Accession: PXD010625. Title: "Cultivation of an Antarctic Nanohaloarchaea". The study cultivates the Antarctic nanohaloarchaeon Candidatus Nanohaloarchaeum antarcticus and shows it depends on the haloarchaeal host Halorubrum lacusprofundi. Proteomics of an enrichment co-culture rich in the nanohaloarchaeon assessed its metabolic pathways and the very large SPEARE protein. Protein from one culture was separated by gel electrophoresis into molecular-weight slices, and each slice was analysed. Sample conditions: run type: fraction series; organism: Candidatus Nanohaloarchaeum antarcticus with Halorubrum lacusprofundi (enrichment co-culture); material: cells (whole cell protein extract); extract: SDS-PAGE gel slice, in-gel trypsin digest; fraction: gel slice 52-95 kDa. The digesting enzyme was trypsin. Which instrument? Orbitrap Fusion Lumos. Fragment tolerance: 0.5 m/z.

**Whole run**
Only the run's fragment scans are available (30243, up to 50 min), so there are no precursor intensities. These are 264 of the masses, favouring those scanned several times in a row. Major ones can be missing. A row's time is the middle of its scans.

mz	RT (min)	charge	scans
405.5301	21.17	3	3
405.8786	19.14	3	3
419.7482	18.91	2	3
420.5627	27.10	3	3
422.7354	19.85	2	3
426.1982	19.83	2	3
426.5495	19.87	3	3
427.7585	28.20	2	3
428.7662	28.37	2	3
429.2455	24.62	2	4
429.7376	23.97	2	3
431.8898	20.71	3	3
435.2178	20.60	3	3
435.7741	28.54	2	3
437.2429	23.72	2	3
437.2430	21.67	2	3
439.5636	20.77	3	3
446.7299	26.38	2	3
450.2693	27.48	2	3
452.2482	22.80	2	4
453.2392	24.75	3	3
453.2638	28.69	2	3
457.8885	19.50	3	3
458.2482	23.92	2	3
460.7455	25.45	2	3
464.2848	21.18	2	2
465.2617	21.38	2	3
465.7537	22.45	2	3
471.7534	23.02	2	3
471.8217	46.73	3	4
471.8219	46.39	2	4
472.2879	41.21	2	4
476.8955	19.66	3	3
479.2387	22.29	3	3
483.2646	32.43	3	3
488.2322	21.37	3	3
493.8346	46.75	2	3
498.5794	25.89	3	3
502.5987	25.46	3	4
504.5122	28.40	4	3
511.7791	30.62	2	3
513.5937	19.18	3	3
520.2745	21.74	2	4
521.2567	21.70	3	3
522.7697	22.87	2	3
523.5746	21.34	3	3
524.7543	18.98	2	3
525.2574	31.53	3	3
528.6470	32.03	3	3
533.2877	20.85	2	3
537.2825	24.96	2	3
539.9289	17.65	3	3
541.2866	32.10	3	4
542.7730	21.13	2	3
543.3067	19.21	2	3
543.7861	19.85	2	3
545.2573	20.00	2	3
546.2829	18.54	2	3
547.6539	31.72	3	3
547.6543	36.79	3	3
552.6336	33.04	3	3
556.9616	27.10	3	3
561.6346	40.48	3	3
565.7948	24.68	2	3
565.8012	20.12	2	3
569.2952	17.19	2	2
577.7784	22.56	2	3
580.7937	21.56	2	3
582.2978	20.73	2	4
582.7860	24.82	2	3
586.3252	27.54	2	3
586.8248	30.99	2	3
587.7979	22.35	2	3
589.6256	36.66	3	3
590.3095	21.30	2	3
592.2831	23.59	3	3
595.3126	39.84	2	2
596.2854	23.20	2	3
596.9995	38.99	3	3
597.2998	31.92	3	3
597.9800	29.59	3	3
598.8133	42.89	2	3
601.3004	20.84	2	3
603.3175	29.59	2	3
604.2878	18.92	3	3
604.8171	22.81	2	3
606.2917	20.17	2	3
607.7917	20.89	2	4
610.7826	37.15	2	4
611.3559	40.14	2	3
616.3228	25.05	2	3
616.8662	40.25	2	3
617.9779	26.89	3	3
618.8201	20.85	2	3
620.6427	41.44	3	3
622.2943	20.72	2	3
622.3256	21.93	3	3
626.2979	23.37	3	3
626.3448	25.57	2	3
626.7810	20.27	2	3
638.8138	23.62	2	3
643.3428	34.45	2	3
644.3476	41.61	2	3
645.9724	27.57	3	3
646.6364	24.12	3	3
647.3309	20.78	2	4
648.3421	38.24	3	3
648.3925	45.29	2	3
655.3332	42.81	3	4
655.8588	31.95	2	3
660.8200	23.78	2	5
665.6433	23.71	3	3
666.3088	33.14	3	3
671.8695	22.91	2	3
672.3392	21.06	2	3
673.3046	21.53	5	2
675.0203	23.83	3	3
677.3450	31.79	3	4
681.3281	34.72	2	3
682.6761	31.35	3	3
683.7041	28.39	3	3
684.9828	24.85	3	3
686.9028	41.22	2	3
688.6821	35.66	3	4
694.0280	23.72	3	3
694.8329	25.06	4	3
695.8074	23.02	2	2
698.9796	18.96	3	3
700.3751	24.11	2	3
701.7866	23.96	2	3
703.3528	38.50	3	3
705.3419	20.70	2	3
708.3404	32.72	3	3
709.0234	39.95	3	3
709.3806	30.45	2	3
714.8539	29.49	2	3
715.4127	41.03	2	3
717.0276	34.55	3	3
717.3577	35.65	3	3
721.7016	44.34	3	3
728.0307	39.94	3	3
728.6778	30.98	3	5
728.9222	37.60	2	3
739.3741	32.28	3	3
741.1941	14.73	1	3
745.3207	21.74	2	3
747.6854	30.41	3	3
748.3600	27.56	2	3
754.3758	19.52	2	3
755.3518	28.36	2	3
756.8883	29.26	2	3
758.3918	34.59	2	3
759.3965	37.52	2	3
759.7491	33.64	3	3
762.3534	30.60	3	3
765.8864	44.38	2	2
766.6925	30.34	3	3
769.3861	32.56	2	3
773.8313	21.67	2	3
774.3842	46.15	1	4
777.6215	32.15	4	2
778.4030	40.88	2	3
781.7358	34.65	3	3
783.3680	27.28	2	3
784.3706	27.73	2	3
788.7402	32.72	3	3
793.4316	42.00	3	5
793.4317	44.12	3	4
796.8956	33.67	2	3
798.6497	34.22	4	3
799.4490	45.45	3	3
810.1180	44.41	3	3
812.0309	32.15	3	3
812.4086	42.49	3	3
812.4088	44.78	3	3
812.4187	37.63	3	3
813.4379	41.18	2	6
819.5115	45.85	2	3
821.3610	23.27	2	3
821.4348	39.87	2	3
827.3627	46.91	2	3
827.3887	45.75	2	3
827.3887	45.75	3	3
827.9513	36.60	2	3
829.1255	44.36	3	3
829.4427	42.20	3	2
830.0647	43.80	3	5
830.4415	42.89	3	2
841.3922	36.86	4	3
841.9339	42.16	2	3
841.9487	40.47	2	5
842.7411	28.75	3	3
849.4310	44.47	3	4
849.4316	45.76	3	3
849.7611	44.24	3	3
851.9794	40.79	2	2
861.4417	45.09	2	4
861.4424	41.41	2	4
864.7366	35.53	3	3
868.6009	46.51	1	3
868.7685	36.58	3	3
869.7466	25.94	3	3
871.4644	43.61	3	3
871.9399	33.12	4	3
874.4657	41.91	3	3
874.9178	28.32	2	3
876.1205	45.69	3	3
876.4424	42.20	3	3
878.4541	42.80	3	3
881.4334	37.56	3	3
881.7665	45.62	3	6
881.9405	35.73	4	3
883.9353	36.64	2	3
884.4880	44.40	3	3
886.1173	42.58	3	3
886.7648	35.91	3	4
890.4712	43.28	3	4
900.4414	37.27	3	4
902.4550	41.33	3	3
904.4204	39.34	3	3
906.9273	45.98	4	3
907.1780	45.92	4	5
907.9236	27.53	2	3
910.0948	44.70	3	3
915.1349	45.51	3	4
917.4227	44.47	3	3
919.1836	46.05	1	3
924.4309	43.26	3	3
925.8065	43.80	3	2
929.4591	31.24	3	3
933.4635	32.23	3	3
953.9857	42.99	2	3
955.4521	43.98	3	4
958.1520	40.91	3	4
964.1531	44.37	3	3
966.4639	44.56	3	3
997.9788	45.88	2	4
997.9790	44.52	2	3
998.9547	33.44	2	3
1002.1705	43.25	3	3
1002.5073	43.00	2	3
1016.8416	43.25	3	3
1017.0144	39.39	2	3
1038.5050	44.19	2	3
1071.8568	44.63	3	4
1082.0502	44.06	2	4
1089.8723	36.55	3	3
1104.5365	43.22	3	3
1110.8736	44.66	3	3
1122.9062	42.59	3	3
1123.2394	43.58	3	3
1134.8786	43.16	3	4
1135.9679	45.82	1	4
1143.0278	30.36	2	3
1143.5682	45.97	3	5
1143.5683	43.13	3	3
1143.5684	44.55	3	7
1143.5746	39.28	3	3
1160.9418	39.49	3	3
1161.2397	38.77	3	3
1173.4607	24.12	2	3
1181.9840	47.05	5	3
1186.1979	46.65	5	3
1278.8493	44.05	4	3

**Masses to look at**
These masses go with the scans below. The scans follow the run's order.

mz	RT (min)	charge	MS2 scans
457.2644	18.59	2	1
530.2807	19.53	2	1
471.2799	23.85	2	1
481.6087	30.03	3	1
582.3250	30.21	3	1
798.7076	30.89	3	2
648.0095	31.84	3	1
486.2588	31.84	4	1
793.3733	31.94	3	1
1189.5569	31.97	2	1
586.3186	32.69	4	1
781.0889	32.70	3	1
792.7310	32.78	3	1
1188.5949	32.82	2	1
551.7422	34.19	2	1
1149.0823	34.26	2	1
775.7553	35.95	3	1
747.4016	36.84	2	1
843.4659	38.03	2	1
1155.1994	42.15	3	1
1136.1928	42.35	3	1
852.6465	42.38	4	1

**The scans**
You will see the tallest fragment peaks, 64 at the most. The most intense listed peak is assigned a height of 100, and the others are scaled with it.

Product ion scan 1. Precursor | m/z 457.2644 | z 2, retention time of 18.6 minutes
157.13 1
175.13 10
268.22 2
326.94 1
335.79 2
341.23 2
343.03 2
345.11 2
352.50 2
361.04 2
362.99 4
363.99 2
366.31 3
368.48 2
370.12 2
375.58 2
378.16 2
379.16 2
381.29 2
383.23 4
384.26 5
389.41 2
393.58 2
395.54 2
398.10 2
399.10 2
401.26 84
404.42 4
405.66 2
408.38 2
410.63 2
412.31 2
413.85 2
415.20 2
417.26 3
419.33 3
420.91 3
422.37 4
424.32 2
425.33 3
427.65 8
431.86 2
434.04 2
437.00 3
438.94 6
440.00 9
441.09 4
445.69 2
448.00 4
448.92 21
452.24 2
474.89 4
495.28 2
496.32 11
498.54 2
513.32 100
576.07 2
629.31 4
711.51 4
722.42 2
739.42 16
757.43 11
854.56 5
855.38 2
Marked peaks:
513.32 → b4
401.26 → y3
739.42 → b6
496.32 → b4-NH3
757.43 → y6
175.13 → y1
384.26 → y3-NH3
629.31 → y5
383.23 → y3-H2O
381.29 → b3-NH3
722.42 → b6-NH3
Best match: RKLDPER [85%]

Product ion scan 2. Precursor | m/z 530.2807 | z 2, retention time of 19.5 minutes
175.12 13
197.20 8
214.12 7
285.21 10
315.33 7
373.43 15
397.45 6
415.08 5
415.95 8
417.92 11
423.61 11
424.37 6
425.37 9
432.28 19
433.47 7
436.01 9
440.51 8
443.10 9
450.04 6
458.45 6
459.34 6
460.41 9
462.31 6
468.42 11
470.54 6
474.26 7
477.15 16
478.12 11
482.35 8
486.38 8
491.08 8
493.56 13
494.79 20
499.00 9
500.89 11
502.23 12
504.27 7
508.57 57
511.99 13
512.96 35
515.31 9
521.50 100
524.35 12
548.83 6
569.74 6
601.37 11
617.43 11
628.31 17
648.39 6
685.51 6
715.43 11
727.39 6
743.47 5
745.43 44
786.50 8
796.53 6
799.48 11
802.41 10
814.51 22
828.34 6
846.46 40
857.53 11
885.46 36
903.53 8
Marked peaks:
521.50 → parent-H2O++
745.43 → y7
846.46 → y8
885.46 → b9
814.51 → b8
432.28 → y4
628.31 → b6
373.43 → y7++
175.12 → y1
715.43 → b7
197.20 → b2-NH3
482.35 → b5-NH3
786.50 → a8
433.47 → y4 13C
214.12 → b2
315.33 → b3
648.39 → y6
796.53 → b8-H2O
727.39 → y7-H2O
Best match: GRTPSESVAR [99%]

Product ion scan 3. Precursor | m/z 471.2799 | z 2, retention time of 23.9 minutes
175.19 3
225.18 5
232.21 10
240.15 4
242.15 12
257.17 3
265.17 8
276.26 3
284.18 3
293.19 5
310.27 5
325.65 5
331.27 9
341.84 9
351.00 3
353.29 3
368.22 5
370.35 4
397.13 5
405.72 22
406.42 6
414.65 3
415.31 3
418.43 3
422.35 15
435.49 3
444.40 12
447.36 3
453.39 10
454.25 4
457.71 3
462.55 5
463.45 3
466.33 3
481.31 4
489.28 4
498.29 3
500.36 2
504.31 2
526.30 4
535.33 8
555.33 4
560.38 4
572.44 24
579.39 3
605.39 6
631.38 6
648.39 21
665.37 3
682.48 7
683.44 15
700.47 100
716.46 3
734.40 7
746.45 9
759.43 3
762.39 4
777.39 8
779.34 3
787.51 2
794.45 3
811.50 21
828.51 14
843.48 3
Marked peaks:
700.47 → y6
572.44 → y5
811.50 → y7-NH3
683.44 → y6-NH3
828.51 → y7
444.40 → y4
242.15 → b2
232.21 → y2
331.27 → y3
225.18 → b2-NH3
555.33 → y5-NH3
370.35 → b3
481.31 → b4-NH3
353.29 → b3-NH3
498.29 → b4
175.19 → y1
Best match: IQQQLVGR [99%]

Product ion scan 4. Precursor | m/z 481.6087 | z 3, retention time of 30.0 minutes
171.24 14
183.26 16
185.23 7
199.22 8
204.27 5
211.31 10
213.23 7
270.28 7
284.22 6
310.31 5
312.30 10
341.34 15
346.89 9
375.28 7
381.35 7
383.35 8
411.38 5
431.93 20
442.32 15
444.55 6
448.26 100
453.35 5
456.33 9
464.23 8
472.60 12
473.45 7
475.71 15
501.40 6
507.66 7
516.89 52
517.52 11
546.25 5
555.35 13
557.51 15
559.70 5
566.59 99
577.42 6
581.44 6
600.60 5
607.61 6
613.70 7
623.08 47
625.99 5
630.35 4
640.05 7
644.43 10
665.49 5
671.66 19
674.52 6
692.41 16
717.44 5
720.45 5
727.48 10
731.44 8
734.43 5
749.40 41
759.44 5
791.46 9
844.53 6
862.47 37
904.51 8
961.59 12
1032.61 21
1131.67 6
Marked peaks:
448.26 → y13+++
566.59 → y11++
516.89 → y10++
623.08 → y12++
749.40 → y7
862.47 → y8
1032.61 → y10
431.93 → y8++
671.66 → y13++
692.41 → y6
341.34 → y3
557.51 → y11-H2O++
475.71 → parent-H2O+++
171.24 → a2 or y3++
555.35 → y5
961.59 → y9
312.30 → b3
456.33 → y4
346.89 → y6++
199.22 → b2
383.35 → a4
731.44 → y7-H2O
375.28 → y7++
640.05 → b13-H2O++
284.22 → a3
1131.67 → y11
581.44 → b6
844.53 → y8-H2O
411.38 → b4
204.27 → y2
Best match: TPIVAVLGHVDHGK [99%]

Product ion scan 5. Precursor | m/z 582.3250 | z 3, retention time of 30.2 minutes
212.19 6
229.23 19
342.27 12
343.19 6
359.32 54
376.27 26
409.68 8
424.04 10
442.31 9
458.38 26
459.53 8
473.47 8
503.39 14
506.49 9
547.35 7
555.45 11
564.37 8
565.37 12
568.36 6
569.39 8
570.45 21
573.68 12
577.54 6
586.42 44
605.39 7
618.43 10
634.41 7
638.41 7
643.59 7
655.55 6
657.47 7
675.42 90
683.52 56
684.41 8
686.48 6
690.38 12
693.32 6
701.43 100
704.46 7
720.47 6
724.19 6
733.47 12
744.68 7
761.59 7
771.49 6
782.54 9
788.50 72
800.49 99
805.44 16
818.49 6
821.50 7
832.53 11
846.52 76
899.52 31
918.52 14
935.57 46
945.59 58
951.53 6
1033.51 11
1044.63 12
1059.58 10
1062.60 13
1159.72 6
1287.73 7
Marked peaks:
701.43 → y6
800.49 → y7
846.52 → b8
945.59 → b9
683.52 → b7
359.32 → y3
586.42 → y5
899.52 → y8
458.38 → y4
570.45 → b6
1062.60 → y9
733.47 → b14-H2O++
1044.63 → b10
424.04 → b8++
782.54 → y7-H2O
569.39 → y5-NH3
459.53 → y4 13C
473.47 → b9++
1287.73 → b12
1159.72 → b11
568.36 → y5-H2O
724.19 → y13++
655.55 → a7
Best match: IKGAAEIYVVDQVPSR [99%]

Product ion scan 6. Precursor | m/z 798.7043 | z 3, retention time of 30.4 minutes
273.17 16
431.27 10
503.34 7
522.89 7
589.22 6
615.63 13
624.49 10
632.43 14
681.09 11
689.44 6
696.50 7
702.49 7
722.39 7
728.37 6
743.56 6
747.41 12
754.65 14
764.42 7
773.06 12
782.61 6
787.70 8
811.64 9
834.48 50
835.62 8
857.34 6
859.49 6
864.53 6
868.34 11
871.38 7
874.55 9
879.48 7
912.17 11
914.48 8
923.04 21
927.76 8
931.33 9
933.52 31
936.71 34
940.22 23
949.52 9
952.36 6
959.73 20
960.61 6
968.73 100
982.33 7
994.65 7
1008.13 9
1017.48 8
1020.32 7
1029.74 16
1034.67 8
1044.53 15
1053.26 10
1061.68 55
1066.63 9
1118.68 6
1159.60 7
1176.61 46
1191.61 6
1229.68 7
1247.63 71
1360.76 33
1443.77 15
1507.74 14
Marked peaks:
968.73 → y18++
1247.63 → y11
1061.68 → y19++ or y9
834.48 → y7
1176.61 → y10
1360.76 → y12
933.52 → y8
940.22 → y17++
959.73 → y18-H2O++
273.17 → b3
1443.77 → b14-H2O
1044.53 → y9-NH3
1507.74 → y13
632.43 → y5
754.65 → y13++
747.41 → y6
868.34 → y15++
681.09 → y12++
624.49 → y11++
431.27 → a4
835.62 → y7 13C
1017.48 → b10-NH3
1034.67 → b10
1159.60 → y10-NH3
722.39 → b14-H2O++
1229.68 → y11-H2O
503.34 → y4
1118.68 → y20++
Best match: ASNWGGSNLM[Oxidation]IADQVSDEEKAR [99%]

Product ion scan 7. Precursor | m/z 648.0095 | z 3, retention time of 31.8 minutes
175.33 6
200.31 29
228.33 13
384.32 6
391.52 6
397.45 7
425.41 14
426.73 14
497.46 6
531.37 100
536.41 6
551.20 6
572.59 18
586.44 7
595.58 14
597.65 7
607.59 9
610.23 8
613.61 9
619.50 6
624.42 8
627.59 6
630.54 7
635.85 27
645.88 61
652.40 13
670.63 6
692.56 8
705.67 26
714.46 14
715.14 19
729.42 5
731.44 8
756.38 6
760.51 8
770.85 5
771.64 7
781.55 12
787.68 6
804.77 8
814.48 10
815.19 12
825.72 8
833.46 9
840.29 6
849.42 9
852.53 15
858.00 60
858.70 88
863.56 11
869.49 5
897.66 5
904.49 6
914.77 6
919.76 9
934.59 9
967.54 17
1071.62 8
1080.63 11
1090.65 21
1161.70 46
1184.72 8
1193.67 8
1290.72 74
Marked peaks:
531.37 → y5
1290.72 → y12
645.88 → y12++
858.00 → y16++
1161.70 → b11
200.31 → a2
1090.65 → b10
572.59 → b11-H2O++ or y16+++
967.54 → y9
852.53 → y8
714.46 → y13++
426.73 → y8++
652.40 → b6
228.33 → b2
781.55 → y7
1080.63 → y10
814.48 → y15++
1193.67 → y11
624.42 → a6
731.44 → b7-H2O
597.65 → y11++
175.33 → y1
391.52 → y7++
384.32 → b4-H2O
914.77 → y17++
770.85 → y14++
Best match: NISSLHPLLDAHLPSGDR [99%]

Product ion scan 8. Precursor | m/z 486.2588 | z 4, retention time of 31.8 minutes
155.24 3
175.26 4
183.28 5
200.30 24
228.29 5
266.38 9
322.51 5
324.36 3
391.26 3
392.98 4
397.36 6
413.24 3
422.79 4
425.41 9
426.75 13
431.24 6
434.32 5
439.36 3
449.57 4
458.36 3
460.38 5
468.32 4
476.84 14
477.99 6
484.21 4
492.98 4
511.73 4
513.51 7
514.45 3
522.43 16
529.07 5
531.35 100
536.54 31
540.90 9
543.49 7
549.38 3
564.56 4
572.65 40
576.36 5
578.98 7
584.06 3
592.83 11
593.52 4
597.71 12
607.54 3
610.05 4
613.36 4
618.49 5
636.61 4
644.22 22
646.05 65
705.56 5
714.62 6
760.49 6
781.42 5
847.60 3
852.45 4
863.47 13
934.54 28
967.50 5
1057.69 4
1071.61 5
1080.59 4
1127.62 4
Same neutral mass as scan 7, at another charge and at about the same time. The peaks in common include that scan's y7, y8, y8++, y9, y10, y11++, y12++ and y13++.
Marked peaks:
531.35 → y5
646.05 → y12++
572.65 → y16+++ or b11-H2O++
200.30 → a2
644.22 → y6
476.84 → y13+++
426.75 → y8++
597.71 → y11++
266.38 → y5++
540.90 → y10++
714.62 → y13++
781.42 → y7
434.32 → y4
967.50 → y9
228.29 → b2
1080.59 → y10
484.21 → y9++
175.26 → y1
852.45 → y8
Best match: NISSLHPLLDAHLPSGDR [99%]

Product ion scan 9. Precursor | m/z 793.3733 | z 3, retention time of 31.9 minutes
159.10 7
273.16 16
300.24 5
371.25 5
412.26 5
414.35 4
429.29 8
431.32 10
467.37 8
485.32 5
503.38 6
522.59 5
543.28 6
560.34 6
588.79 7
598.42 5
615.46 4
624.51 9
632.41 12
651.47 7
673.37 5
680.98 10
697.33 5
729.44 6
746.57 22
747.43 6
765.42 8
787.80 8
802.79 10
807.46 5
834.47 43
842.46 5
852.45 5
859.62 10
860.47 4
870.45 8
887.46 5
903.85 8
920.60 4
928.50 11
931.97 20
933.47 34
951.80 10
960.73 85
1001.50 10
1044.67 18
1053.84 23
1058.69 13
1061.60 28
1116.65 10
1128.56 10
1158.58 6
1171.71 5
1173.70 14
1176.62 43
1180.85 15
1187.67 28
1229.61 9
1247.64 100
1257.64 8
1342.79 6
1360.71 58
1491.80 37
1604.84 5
Relative to scan 6, this peptide measures about 15.99 Da lighter. The peaks in common include scan 6's y5, y7, y8, y10, y11, y11++, y12 and y12++. Moved by the same mass, divided by the ion's charge: that scan's y13 to 1491.80, y13++ to 746.57, y17++ to 931.97, y18++ to 960.73.
Marked peaks:
1247.64 → y11
960.73 → y18++
1360.71 → y12
834.47 → y7
1176.62 → y10
1491.80 → y13
933.47 → y8
1061.60 → y9
1053.84 → y19++
746.57 → y13++
931.97 → y17++
1044.67 → y19-H2O++ or y9-NH3
273.16 → b3
632.41 → y5
1001.50 → b10-NH3
680.98 → y12++
431.32 → a4
802.79 → y14++
1229.61 → y11-H2O
624.51 → y11++
787.80 → parent-H2O+++
870.45 → b9-NH3
903.85 → y16++
467.37 → y8++
588.79 → y10++
1158.58 → y10-H2O
729.44 → y6-H2O
503.38 → y4
1342.79 → y12-H2O
1604.84 → y14
807.46 → b16-H2O++
485.32 → y4-H2O
887.46 → b9
Best match: ASNWGGSNLMIADQVSDEEKAR [99%]

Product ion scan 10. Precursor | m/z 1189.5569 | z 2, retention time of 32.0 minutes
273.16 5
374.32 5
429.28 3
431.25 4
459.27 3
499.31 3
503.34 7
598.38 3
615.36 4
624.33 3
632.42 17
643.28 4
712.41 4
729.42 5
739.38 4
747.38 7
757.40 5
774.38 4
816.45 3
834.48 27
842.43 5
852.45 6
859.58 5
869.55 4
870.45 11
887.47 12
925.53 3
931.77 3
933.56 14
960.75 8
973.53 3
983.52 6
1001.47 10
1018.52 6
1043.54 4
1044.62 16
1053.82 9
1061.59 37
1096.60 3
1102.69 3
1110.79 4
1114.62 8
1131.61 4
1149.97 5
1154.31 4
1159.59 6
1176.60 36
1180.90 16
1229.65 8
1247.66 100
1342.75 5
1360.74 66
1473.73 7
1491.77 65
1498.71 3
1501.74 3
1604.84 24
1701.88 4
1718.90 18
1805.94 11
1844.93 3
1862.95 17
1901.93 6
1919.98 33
Same neutral mass as scan 9, at another charge and at about the same time. Recurring here: that scan's y10, y11, y11++, y12, y13, y14, y18++ and y19++.
Marked peaks:
1247.66 → y11
1360.74 → y12
1491.77 → y13
1061.59 → y9
1176.60 → y10
1919.98 → y18
834.48 → y7
1604.84 → y14
1718.90 → y15
1862.95 → y17
632.42 → y5
1044.62 → y9-NH3 or y19-H2O++
1180.90 → parent-H2O++
933.56 → y8
887.47 → b9
1805.94 → y16
870.45 → b9-NH3
1001.47 → b10-NH3
1053.82 → y19++
960.75 → y18++
1229.65 → y11-H2O
1114.62 → b11-NH3
747.38 → y6
503.34 → y4
1473.73 → y13-H2O
1018.52 → b10
1159.59 → y10-NH3
1901.93 → y18-H2O
757.40 → b8-NH3
273.16 → b3
374.32 → y3
859.58 → a9
729.42 → y6-H2O
1342.75 → y12-H2O
1110.79 → y20++
1043.54 → y9-H2O
431.25 → a4
774.38 → b8
1131.61 → b11
643.28 → b7-NH3
1154.31 → y21++
1701.88 → y15-NH3
869.55 → b9-H2O
816.45 → y7-H2O
1844.93 → y17-H2O
499.31 → b5-NH3
459.27 → b4
624.33 → y11++
Best match: ASNWGGSNLMIADQVSDEEKAR [99%]

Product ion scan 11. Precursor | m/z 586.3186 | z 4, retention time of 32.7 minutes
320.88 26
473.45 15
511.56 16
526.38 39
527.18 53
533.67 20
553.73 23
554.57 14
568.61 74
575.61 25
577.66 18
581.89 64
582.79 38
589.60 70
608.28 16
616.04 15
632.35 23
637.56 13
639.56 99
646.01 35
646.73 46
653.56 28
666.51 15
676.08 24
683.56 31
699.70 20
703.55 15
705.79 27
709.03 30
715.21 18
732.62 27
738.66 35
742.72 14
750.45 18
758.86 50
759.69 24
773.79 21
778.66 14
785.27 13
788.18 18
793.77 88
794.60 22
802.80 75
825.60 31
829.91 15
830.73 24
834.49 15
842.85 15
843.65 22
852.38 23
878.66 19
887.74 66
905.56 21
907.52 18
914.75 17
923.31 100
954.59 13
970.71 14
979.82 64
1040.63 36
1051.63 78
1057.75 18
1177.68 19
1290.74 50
Marked peaks:
923.31 → y18++
639.56 → y7
793.77 → b15-H2O++
1051.63 → y11
802.80 → b15++
568.61 → b6 or y6
589.60 → b11++
887.74 → y17++ or b17++
581.89 → parent-H2O++++
979.82 → y19++
1290.74 → b12
758.86 → b14++
526.38 → y11++
1040.63 → b10
646.01 → b12++
738.66 → y8
683.56 → b7
825.60 → y9
709.03 → y14++ or b21+++
705.79 → y21+++
676.08 → b20+++
852.38 → b16++
773.79 → y15++
878.66 → b17-H2O++ or y17-H2O++
1177.68 → b11
1057.75 → y21++
511.56 → y5
666.51 → b7-NH3
616.04 → y18+++
829.91 → y16++
778.66 → b8-H2O
954.59 → y10
Best match: KVGVLADLEDHIPESVAGHGVAK via the M+1 peak [99%]

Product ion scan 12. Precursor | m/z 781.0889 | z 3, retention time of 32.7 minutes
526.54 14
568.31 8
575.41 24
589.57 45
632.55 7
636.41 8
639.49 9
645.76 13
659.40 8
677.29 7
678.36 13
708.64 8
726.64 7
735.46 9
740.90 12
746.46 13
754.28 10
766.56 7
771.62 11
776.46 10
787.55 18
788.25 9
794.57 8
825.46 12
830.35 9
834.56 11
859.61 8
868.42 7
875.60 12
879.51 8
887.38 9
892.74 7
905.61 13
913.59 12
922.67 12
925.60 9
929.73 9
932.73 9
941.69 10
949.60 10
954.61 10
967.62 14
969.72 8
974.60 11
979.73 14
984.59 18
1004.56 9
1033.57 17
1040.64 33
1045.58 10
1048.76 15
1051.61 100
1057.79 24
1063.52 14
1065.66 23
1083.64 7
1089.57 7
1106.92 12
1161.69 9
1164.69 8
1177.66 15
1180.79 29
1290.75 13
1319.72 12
Marked peaks:
1051.61 → y11
589.57 → b11++
1040.64 → b10
1057.79 → y21++
984.59 → b19++
1177.66 → b11
526.54 → y11++
979.73 → y19++
1290.75 → b12
825.46 → y9
954.61 → y10
639.49 → y7
887.38 → y17++ or b17++
925.60 → b9
1164.69 → y12
568.31 → y6
Best match: KVGVLADLEDHIPESVAGHGVAK [99%]

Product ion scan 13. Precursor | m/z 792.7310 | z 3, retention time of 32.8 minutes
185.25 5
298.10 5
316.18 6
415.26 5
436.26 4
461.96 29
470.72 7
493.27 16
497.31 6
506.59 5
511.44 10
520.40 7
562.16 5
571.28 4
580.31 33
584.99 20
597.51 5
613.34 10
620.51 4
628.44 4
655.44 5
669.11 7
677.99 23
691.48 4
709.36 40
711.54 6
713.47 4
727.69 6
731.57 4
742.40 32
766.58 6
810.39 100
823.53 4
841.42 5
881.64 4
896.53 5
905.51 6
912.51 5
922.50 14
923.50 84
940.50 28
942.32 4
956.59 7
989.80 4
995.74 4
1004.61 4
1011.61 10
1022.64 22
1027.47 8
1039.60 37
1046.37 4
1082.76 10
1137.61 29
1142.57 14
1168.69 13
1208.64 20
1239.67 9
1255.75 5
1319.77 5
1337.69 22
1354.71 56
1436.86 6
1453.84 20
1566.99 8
Marked peaks:
810.39 → y8
923.50 → y9
1354.71 → b13
709.36 → y7
1039.60 → b10
580.31 → y6
742.40 → b7
1137.61 → y11
940.50 → b9
677.99 → b13++
1337.69 → y13
1022.64 → y10
584.99 → b11++
1208.64 → y12
1453.84 → b14
493.27 → y5
922.50 → b9-H2O
1168.69 → b11
1011.61 → a10
511.44 → b10-H2O++
1082.76 → y21++
1239.67 → b12
1566.99 → b15
470.72 → b9++
520.40 → b10++
905.51 → y9-H2O
727.69 → b14++
415.26 → b4
185.25 → a2
912.51 → a9
571.28 → b5
436.26 → y4
628.44 → b6
1004.61 → y10-H2O
620.51 → b12++
Best match: VLDSRGNPTVEADVLTESGGFGR [99%]

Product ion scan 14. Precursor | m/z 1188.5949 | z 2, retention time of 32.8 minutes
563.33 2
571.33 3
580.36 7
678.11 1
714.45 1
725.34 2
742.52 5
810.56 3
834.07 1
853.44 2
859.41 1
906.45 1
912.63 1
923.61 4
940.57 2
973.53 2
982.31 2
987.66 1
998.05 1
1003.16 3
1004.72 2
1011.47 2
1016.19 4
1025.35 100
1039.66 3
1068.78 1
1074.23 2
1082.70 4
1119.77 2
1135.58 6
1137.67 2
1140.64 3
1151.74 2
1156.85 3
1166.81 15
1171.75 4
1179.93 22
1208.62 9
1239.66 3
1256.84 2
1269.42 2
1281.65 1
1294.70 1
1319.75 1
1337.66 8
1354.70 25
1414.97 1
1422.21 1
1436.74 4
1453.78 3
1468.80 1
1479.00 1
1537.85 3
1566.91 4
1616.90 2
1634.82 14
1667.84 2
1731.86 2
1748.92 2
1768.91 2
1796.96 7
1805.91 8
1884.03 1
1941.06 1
Same neutral mass as scan 13, in a different charge state and at about the same time. Recurring here: scan 13's b12, b13, b14, b15, y6, y8, y12 and y21++.
Marked peaks:
1025.35 → y20++
1354.70 → b13
1179.93 → parent-H2O++
1634.82 → y16
1208.62 → y12
1805.91 → y18
1796.96 → b17
580.36 → y6
742.52 → b7
1016.19 → y20-H2O++
1566.91 → b15
1082.70 → y21++
1239.66 → b12
1140.64 → a11
1039.66 → b10
1453.78 → b14
810.56 → y8
571.33 → b5
1537.85 → y15
1011.47 → a10
1667.84 → b16
1151.74 → b11-NH3
725.34 → b7-NH3
1748.92 → y17
1616.90 → y16-H2O
940.57 → b9
1884.03 → b18
Best match: VLDSRGNPTVEADVLTESGGFGR [99%]

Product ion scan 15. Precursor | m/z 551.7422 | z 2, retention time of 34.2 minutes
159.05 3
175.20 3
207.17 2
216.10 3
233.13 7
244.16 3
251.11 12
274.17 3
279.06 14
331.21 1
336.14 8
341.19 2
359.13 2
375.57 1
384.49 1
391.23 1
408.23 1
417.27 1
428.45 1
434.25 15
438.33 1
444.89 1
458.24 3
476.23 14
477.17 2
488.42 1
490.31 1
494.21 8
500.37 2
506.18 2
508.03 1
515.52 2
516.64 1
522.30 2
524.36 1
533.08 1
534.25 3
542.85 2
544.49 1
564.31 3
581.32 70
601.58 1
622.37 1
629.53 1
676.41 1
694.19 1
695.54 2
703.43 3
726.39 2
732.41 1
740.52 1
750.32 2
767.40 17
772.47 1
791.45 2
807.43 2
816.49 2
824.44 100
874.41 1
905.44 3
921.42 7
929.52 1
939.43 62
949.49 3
Marked peaks:
824.44 → y6
581.32 → y4
939.43 → y7
767.40 → y5
434.25 → y3
279.06 → b2
251.11 → a2
336.14 → b3
494.21 → a4
921.42 → y7-H2O
159.05 → immonium W
175.20 → y1
564.31 → y4-NH3
274.17 → y2
542.85 → parent-H2O++
522.30 → b4
Best match: YDGWFC[Carbamidomethyl]VR [99%]

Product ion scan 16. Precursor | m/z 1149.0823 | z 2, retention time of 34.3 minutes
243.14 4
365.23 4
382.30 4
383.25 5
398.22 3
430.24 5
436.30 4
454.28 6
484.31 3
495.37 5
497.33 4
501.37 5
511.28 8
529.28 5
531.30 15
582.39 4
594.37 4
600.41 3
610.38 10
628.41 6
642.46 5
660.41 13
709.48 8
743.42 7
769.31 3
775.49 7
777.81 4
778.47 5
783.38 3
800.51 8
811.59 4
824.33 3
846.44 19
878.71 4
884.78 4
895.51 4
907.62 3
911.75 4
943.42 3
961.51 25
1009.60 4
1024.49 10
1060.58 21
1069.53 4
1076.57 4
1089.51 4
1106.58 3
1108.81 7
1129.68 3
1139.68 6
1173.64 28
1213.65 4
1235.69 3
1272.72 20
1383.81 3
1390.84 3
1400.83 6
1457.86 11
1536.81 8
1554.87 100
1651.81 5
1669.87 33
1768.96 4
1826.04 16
Marked peaks:
1554.87 → y15
1669.87 → y16
1173.64 → y11
961.51 → y9
1060.58 → y10
1272.72 → y12
846.44 → y8
1826.04 → y18
531.30 → y5
660.41 → y6
1457.86 → y14
610.38 → b7-H2O
1536.81 → y15-H2O
511.28 → b6-H2O
775.49 → y7
743.42 → b8
628.41 → b7
1400.83 → y13
454.28 → b5-H2O
383.25 → b4-H2O
642.46 → y6-H2O
501.37 → a6
529.28 → b6
1651.81 → y16-H2O
1768.96 → y17
243.14 → b2
1383.81 → y13-NH3
943.42 → y9-H2O
600.41 → a7
1106.58 → b12-H2O
Best match: ELASAGVDPGQVLVDADEPTSVK [99%]

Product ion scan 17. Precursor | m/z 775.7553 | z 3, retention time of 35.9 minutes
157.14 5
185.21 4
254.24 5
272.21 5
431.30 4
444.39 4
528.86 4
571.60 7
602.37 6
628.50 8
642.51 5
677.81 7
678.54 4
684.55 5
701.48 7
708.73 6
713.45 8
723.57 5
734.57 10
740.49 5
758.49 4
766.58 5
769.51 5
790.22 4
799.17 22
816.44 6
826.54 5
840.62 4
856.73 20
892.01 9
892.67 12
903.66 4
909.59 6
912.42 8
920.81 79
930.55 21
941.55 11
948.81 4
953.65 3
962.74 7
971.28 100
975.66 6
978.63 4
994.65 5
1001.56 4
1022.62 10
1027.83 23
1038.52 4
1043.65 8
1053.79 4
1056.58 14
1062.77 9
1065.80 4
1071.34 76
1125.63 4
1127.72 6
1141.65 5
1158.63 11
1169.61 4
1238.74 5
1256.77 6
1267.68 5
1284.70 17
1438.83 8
Marked peaks:
920.81 → y18++
1071.34 → y21++
1027.83 → y20++
799.17 → y15++
856.73 → y16++
941.55 → b20++
734.57 → y14++
892.01 → y17++
628.50 → y12++
1127.72 → y22++
254.24 → b3-H2O
272.21 → b3
185.21 → b2
444.39 → y3
Best match: ALSLTGADELVLGGGVAQNDRLR [99%]

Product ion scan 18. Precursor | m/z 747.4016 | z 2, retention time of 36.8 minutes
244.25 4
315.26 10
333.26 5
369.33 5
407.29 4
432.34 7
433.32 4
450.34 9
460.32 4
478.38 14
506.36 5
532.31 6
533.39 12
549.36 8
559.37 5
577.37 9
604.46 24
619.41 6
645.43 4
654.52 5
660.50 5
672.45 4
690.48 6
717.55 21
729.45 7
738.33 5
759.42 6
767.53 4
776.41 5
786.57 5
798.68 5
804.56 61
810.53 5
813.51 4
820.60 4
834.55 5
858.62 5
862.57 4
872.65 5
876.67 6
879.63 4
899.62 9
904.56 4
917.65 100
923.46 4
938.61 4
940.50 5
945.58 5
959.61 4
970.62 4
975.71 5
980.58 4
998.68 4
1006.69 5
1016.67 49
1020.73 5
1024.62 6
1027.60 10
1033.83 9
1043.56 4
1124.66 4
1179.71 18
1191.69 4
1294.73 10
Marked peaks:
917.65 → y9
804.56 → y8
1016.67 → y10
604.46 → y6
717.55 → y7
1179.71 → y11
478.38 → b5
533.39 → y5
1294.73 → y12
315.26 → b4
577.37 → b6
450.34 → a5
899.62 → y9-H2O
549.36 → a6
432.34 → y4
759.42 → b8-H2O
690.48 → b7
872.65 → b9-H2O
786.57 → y8-H2O
333.26 → y3
559.37 → b6-H2O
998.68 → y10-H2O
460.32 → b5-H2O
862.57 → a9
672.45 → b7-H2O
Best match: AGADYVLSLATVTGR [99%]

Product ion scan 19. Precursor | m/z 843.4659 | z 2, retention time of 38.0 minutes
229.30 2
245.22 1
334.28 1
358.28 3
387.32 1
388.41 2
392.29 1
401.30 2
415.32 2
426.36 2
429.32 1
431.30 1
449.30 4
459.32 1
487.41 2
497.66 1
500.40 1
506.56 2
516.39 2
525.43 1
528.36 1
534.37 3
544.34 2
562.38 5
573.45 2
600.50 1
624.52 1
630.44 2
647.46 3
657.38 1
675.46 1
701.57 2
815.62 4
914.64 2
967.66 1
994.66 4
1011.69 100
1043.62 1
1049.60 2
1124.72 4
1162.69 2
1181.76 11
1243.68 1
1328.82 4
Marked peaks:
1011.69 → y9
1181.76 → y11
562.38 → b5
815.62 → y7
994.66 → y9-NH3
1124.72 → y10
1328.82 → y12
647.46 → a6
534.37 → a5
358.28 → b3
914.64 → y8
701.57 → y6
600.50 → y5
Best match: LDEFGIPVNTLVVNR [99%]

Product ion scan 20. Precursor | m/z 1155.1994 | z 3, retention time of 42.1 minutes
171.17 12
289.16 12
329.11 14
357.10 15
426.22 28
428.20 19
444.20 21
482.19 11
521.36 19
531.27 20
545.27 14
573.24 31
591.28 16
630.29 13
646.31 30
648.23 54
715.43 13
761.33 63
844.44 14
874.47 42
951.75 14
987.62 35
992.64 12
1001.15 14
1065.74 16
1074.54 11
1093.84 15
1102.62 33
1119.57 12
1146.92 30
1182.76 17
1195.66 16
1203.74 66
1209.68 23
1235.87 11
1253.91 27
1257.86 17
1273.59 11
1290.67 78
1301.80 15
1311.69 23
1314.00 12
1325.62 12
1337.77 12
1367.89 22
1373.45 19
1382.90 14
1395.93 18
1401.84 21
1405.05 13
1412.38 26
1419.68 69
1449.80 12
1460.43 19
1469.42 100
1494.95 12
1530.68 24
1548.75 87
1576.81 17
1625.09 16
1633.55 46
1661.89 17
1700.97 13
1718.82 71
Marked peaks:
1469.42 → y24++
1203.74 → y19++
1633.55 → y27++
1146.92 → y18++
1460.43 → y11 or y24-H2O++
428.20 → b4
521.36 → y4
1065.74 → y17++
1301.80 → b23-H2O++ or y21-H2O++
951.75 → y15++
1001.15 → y16++
844.44 → y6 or b8
715.43 → y5
1119.57 → y8
171.17 → a2
Best match: VVDNVDSDDVIYEVGERVVELC[Carbamidomethyl]DEH[Carbamidomethyl]PLYE [65%]

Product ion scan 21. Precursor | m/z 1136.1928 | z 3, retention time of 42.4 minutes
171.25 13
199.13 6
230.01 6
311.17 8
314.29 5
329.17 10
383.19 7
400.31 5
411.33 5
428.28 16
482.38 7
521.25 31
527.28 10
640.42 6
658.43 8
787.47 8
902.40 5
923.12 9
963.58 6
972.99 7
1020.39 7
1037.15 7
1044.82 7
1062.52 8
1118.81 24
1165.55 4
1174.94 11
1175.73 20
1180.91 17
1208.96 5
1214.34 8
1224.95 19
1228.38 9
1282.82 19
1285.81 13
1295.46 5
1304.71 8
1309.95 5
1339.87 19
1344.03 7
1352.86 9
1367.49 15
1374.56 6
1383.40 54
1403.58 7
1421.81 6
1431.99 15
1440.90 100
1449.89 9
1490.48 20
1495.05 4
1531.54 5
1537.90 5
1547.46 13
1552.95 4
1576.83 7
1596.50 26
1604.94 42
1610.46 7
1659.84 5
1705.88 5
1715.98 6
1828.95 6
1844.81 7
Marked peaks:
1440.90 → y24++
1383.40 → y23++
1604.94 → y27++
521.25 → y4
1118.81 → y18++
1490.48 → y25++
1224.95 → y20++
1339.87 → y22++
428.28 → b4
1431.99 → y24-H2O++ or y24-NH3++
1547.46 → y26++
171.25 → a2
1174.94 → y19++
527.28 → b5
923.12 → y15++
658.43 → y5
1062.52 → y8
1304.71 → y10
787.47 → y6
311.17 → y2
1037.15 → y17++
1844.81 → y15
1403.58 → y11
640.42 → y5-H2O
199.13 → b2
963.58 → y16-H2O++
902.40 → y7
411.33 → b4-NH3
400.31 → a4
314.29 → b3
Best match: VVDNVDSDDVIYEVGERVVELC[Carbamidomethyl]DEHPLYE [99%]

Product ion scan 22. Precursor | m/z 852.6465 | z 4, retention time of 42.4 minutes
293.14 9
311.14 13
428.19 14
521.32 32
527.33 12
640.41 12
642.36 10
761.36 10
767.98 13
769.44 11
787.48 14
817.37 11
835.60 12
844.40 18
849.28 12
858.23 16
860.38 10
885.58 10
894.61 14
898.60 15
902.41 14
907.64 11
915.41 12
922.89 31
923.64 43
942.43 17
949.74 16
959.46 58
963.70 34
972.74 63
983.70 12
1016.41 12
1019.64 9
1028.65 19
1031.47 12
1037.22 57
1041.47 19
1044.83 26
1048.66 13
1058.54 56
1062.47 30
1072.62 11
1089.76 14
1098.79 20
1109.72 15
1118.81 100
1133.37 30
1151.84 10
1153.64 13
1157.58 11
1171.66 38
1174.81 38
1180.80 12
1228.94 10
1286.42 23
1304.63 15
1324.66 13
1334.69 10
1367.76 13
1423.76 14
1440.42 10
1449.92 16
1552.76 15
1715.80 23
Marked peaks:
1118.81 → y18++
972.74 → y16++
959.46 → b9
1037.22 → y17++
1058.54 → b10
1171.66 → b11
1174.81 → y19++
963.70 → y16-H2O++
521.32 → y4
922.89 → y15++
1062.47 → y8
1041.47 → b10-NH3
844.40 → b8
942.43 → b9-NH3
1304.63 → y10
1109.72 → y18-H2O++
787.48 → y6
894.61 → y14++
428.19 → b4
902.41 → y7
311.14 → y2
1153.64 → b11-H2O
527.33 → b5
640.41 → y5-H2O
769.44 → y6-H2O
1157.58 → y9-H2O
1334.69 → b12
885.58 → y14-H2O++
642.36 → b6
293.14 → y2-H2O
Best match: VVDNVDSDDVIYEVGERVVELC[Carbamidomethyl]DEHPLYE via the M+1 peak [99%]

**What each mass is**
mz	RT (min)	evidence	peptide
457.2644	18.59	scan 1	RKLDPER
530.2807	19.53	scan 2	GRTPSESVAR
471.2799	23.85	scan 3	IQQQLVGR
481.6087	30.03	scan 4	TPIVAVLGHVDHGK
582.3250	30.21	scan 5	IKGAAEIYVVDQVPSR
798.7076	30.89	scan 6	ASNWGGSNLM[Oxidation]IADQVSDEEKAR
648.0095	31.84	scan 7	NISSLHPLLDAHLPSGDR
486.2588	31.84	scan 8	NISSLHPLLDAHLPSGDR
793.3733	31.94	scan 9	ASNWGGSNLMIADQVSDEEKAR
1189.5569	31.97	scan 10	ASNWGGSNLMIADQVSDEEKAR
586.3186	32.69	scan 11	KVGVLADLEDHIPESVAGHGVAK via the M+1 peak
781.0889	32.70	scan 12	KVGVLADLEDHIPESVAGHGVAK
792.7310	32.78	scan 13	VLDSRGNPTVEADVLTESGGFGR
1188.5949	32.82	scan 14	VLDSRGNPTVEADVLTESGGFGR
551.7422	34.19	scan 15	YDGWFC[Carbamidomethyl]VR
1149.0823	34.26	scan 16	ELASAGVDPGQVLVDADEPTSVK
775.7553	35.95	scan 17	ALSLTGADELVLGGGVAQNDRLR
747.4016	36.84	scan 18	AGADYVLSLATVTGR
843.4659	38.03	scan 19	LDEFGIPVNTLVVNR
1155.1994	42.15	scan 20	VVDNVDSDDVIYEVGERVVELC[Carbamidomethyl]DEH[Carbamidomethyl]PLYE (uncertain)
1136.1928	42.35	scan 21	VVDNVDSDDVIYEVGERVVELC[Carbamidomethyl]DEHPLYE
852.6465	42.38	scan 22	VVDNVDSDDVIYEVGERVVELC[Carbamidomethyl]DEHPLYE via the M+1 peak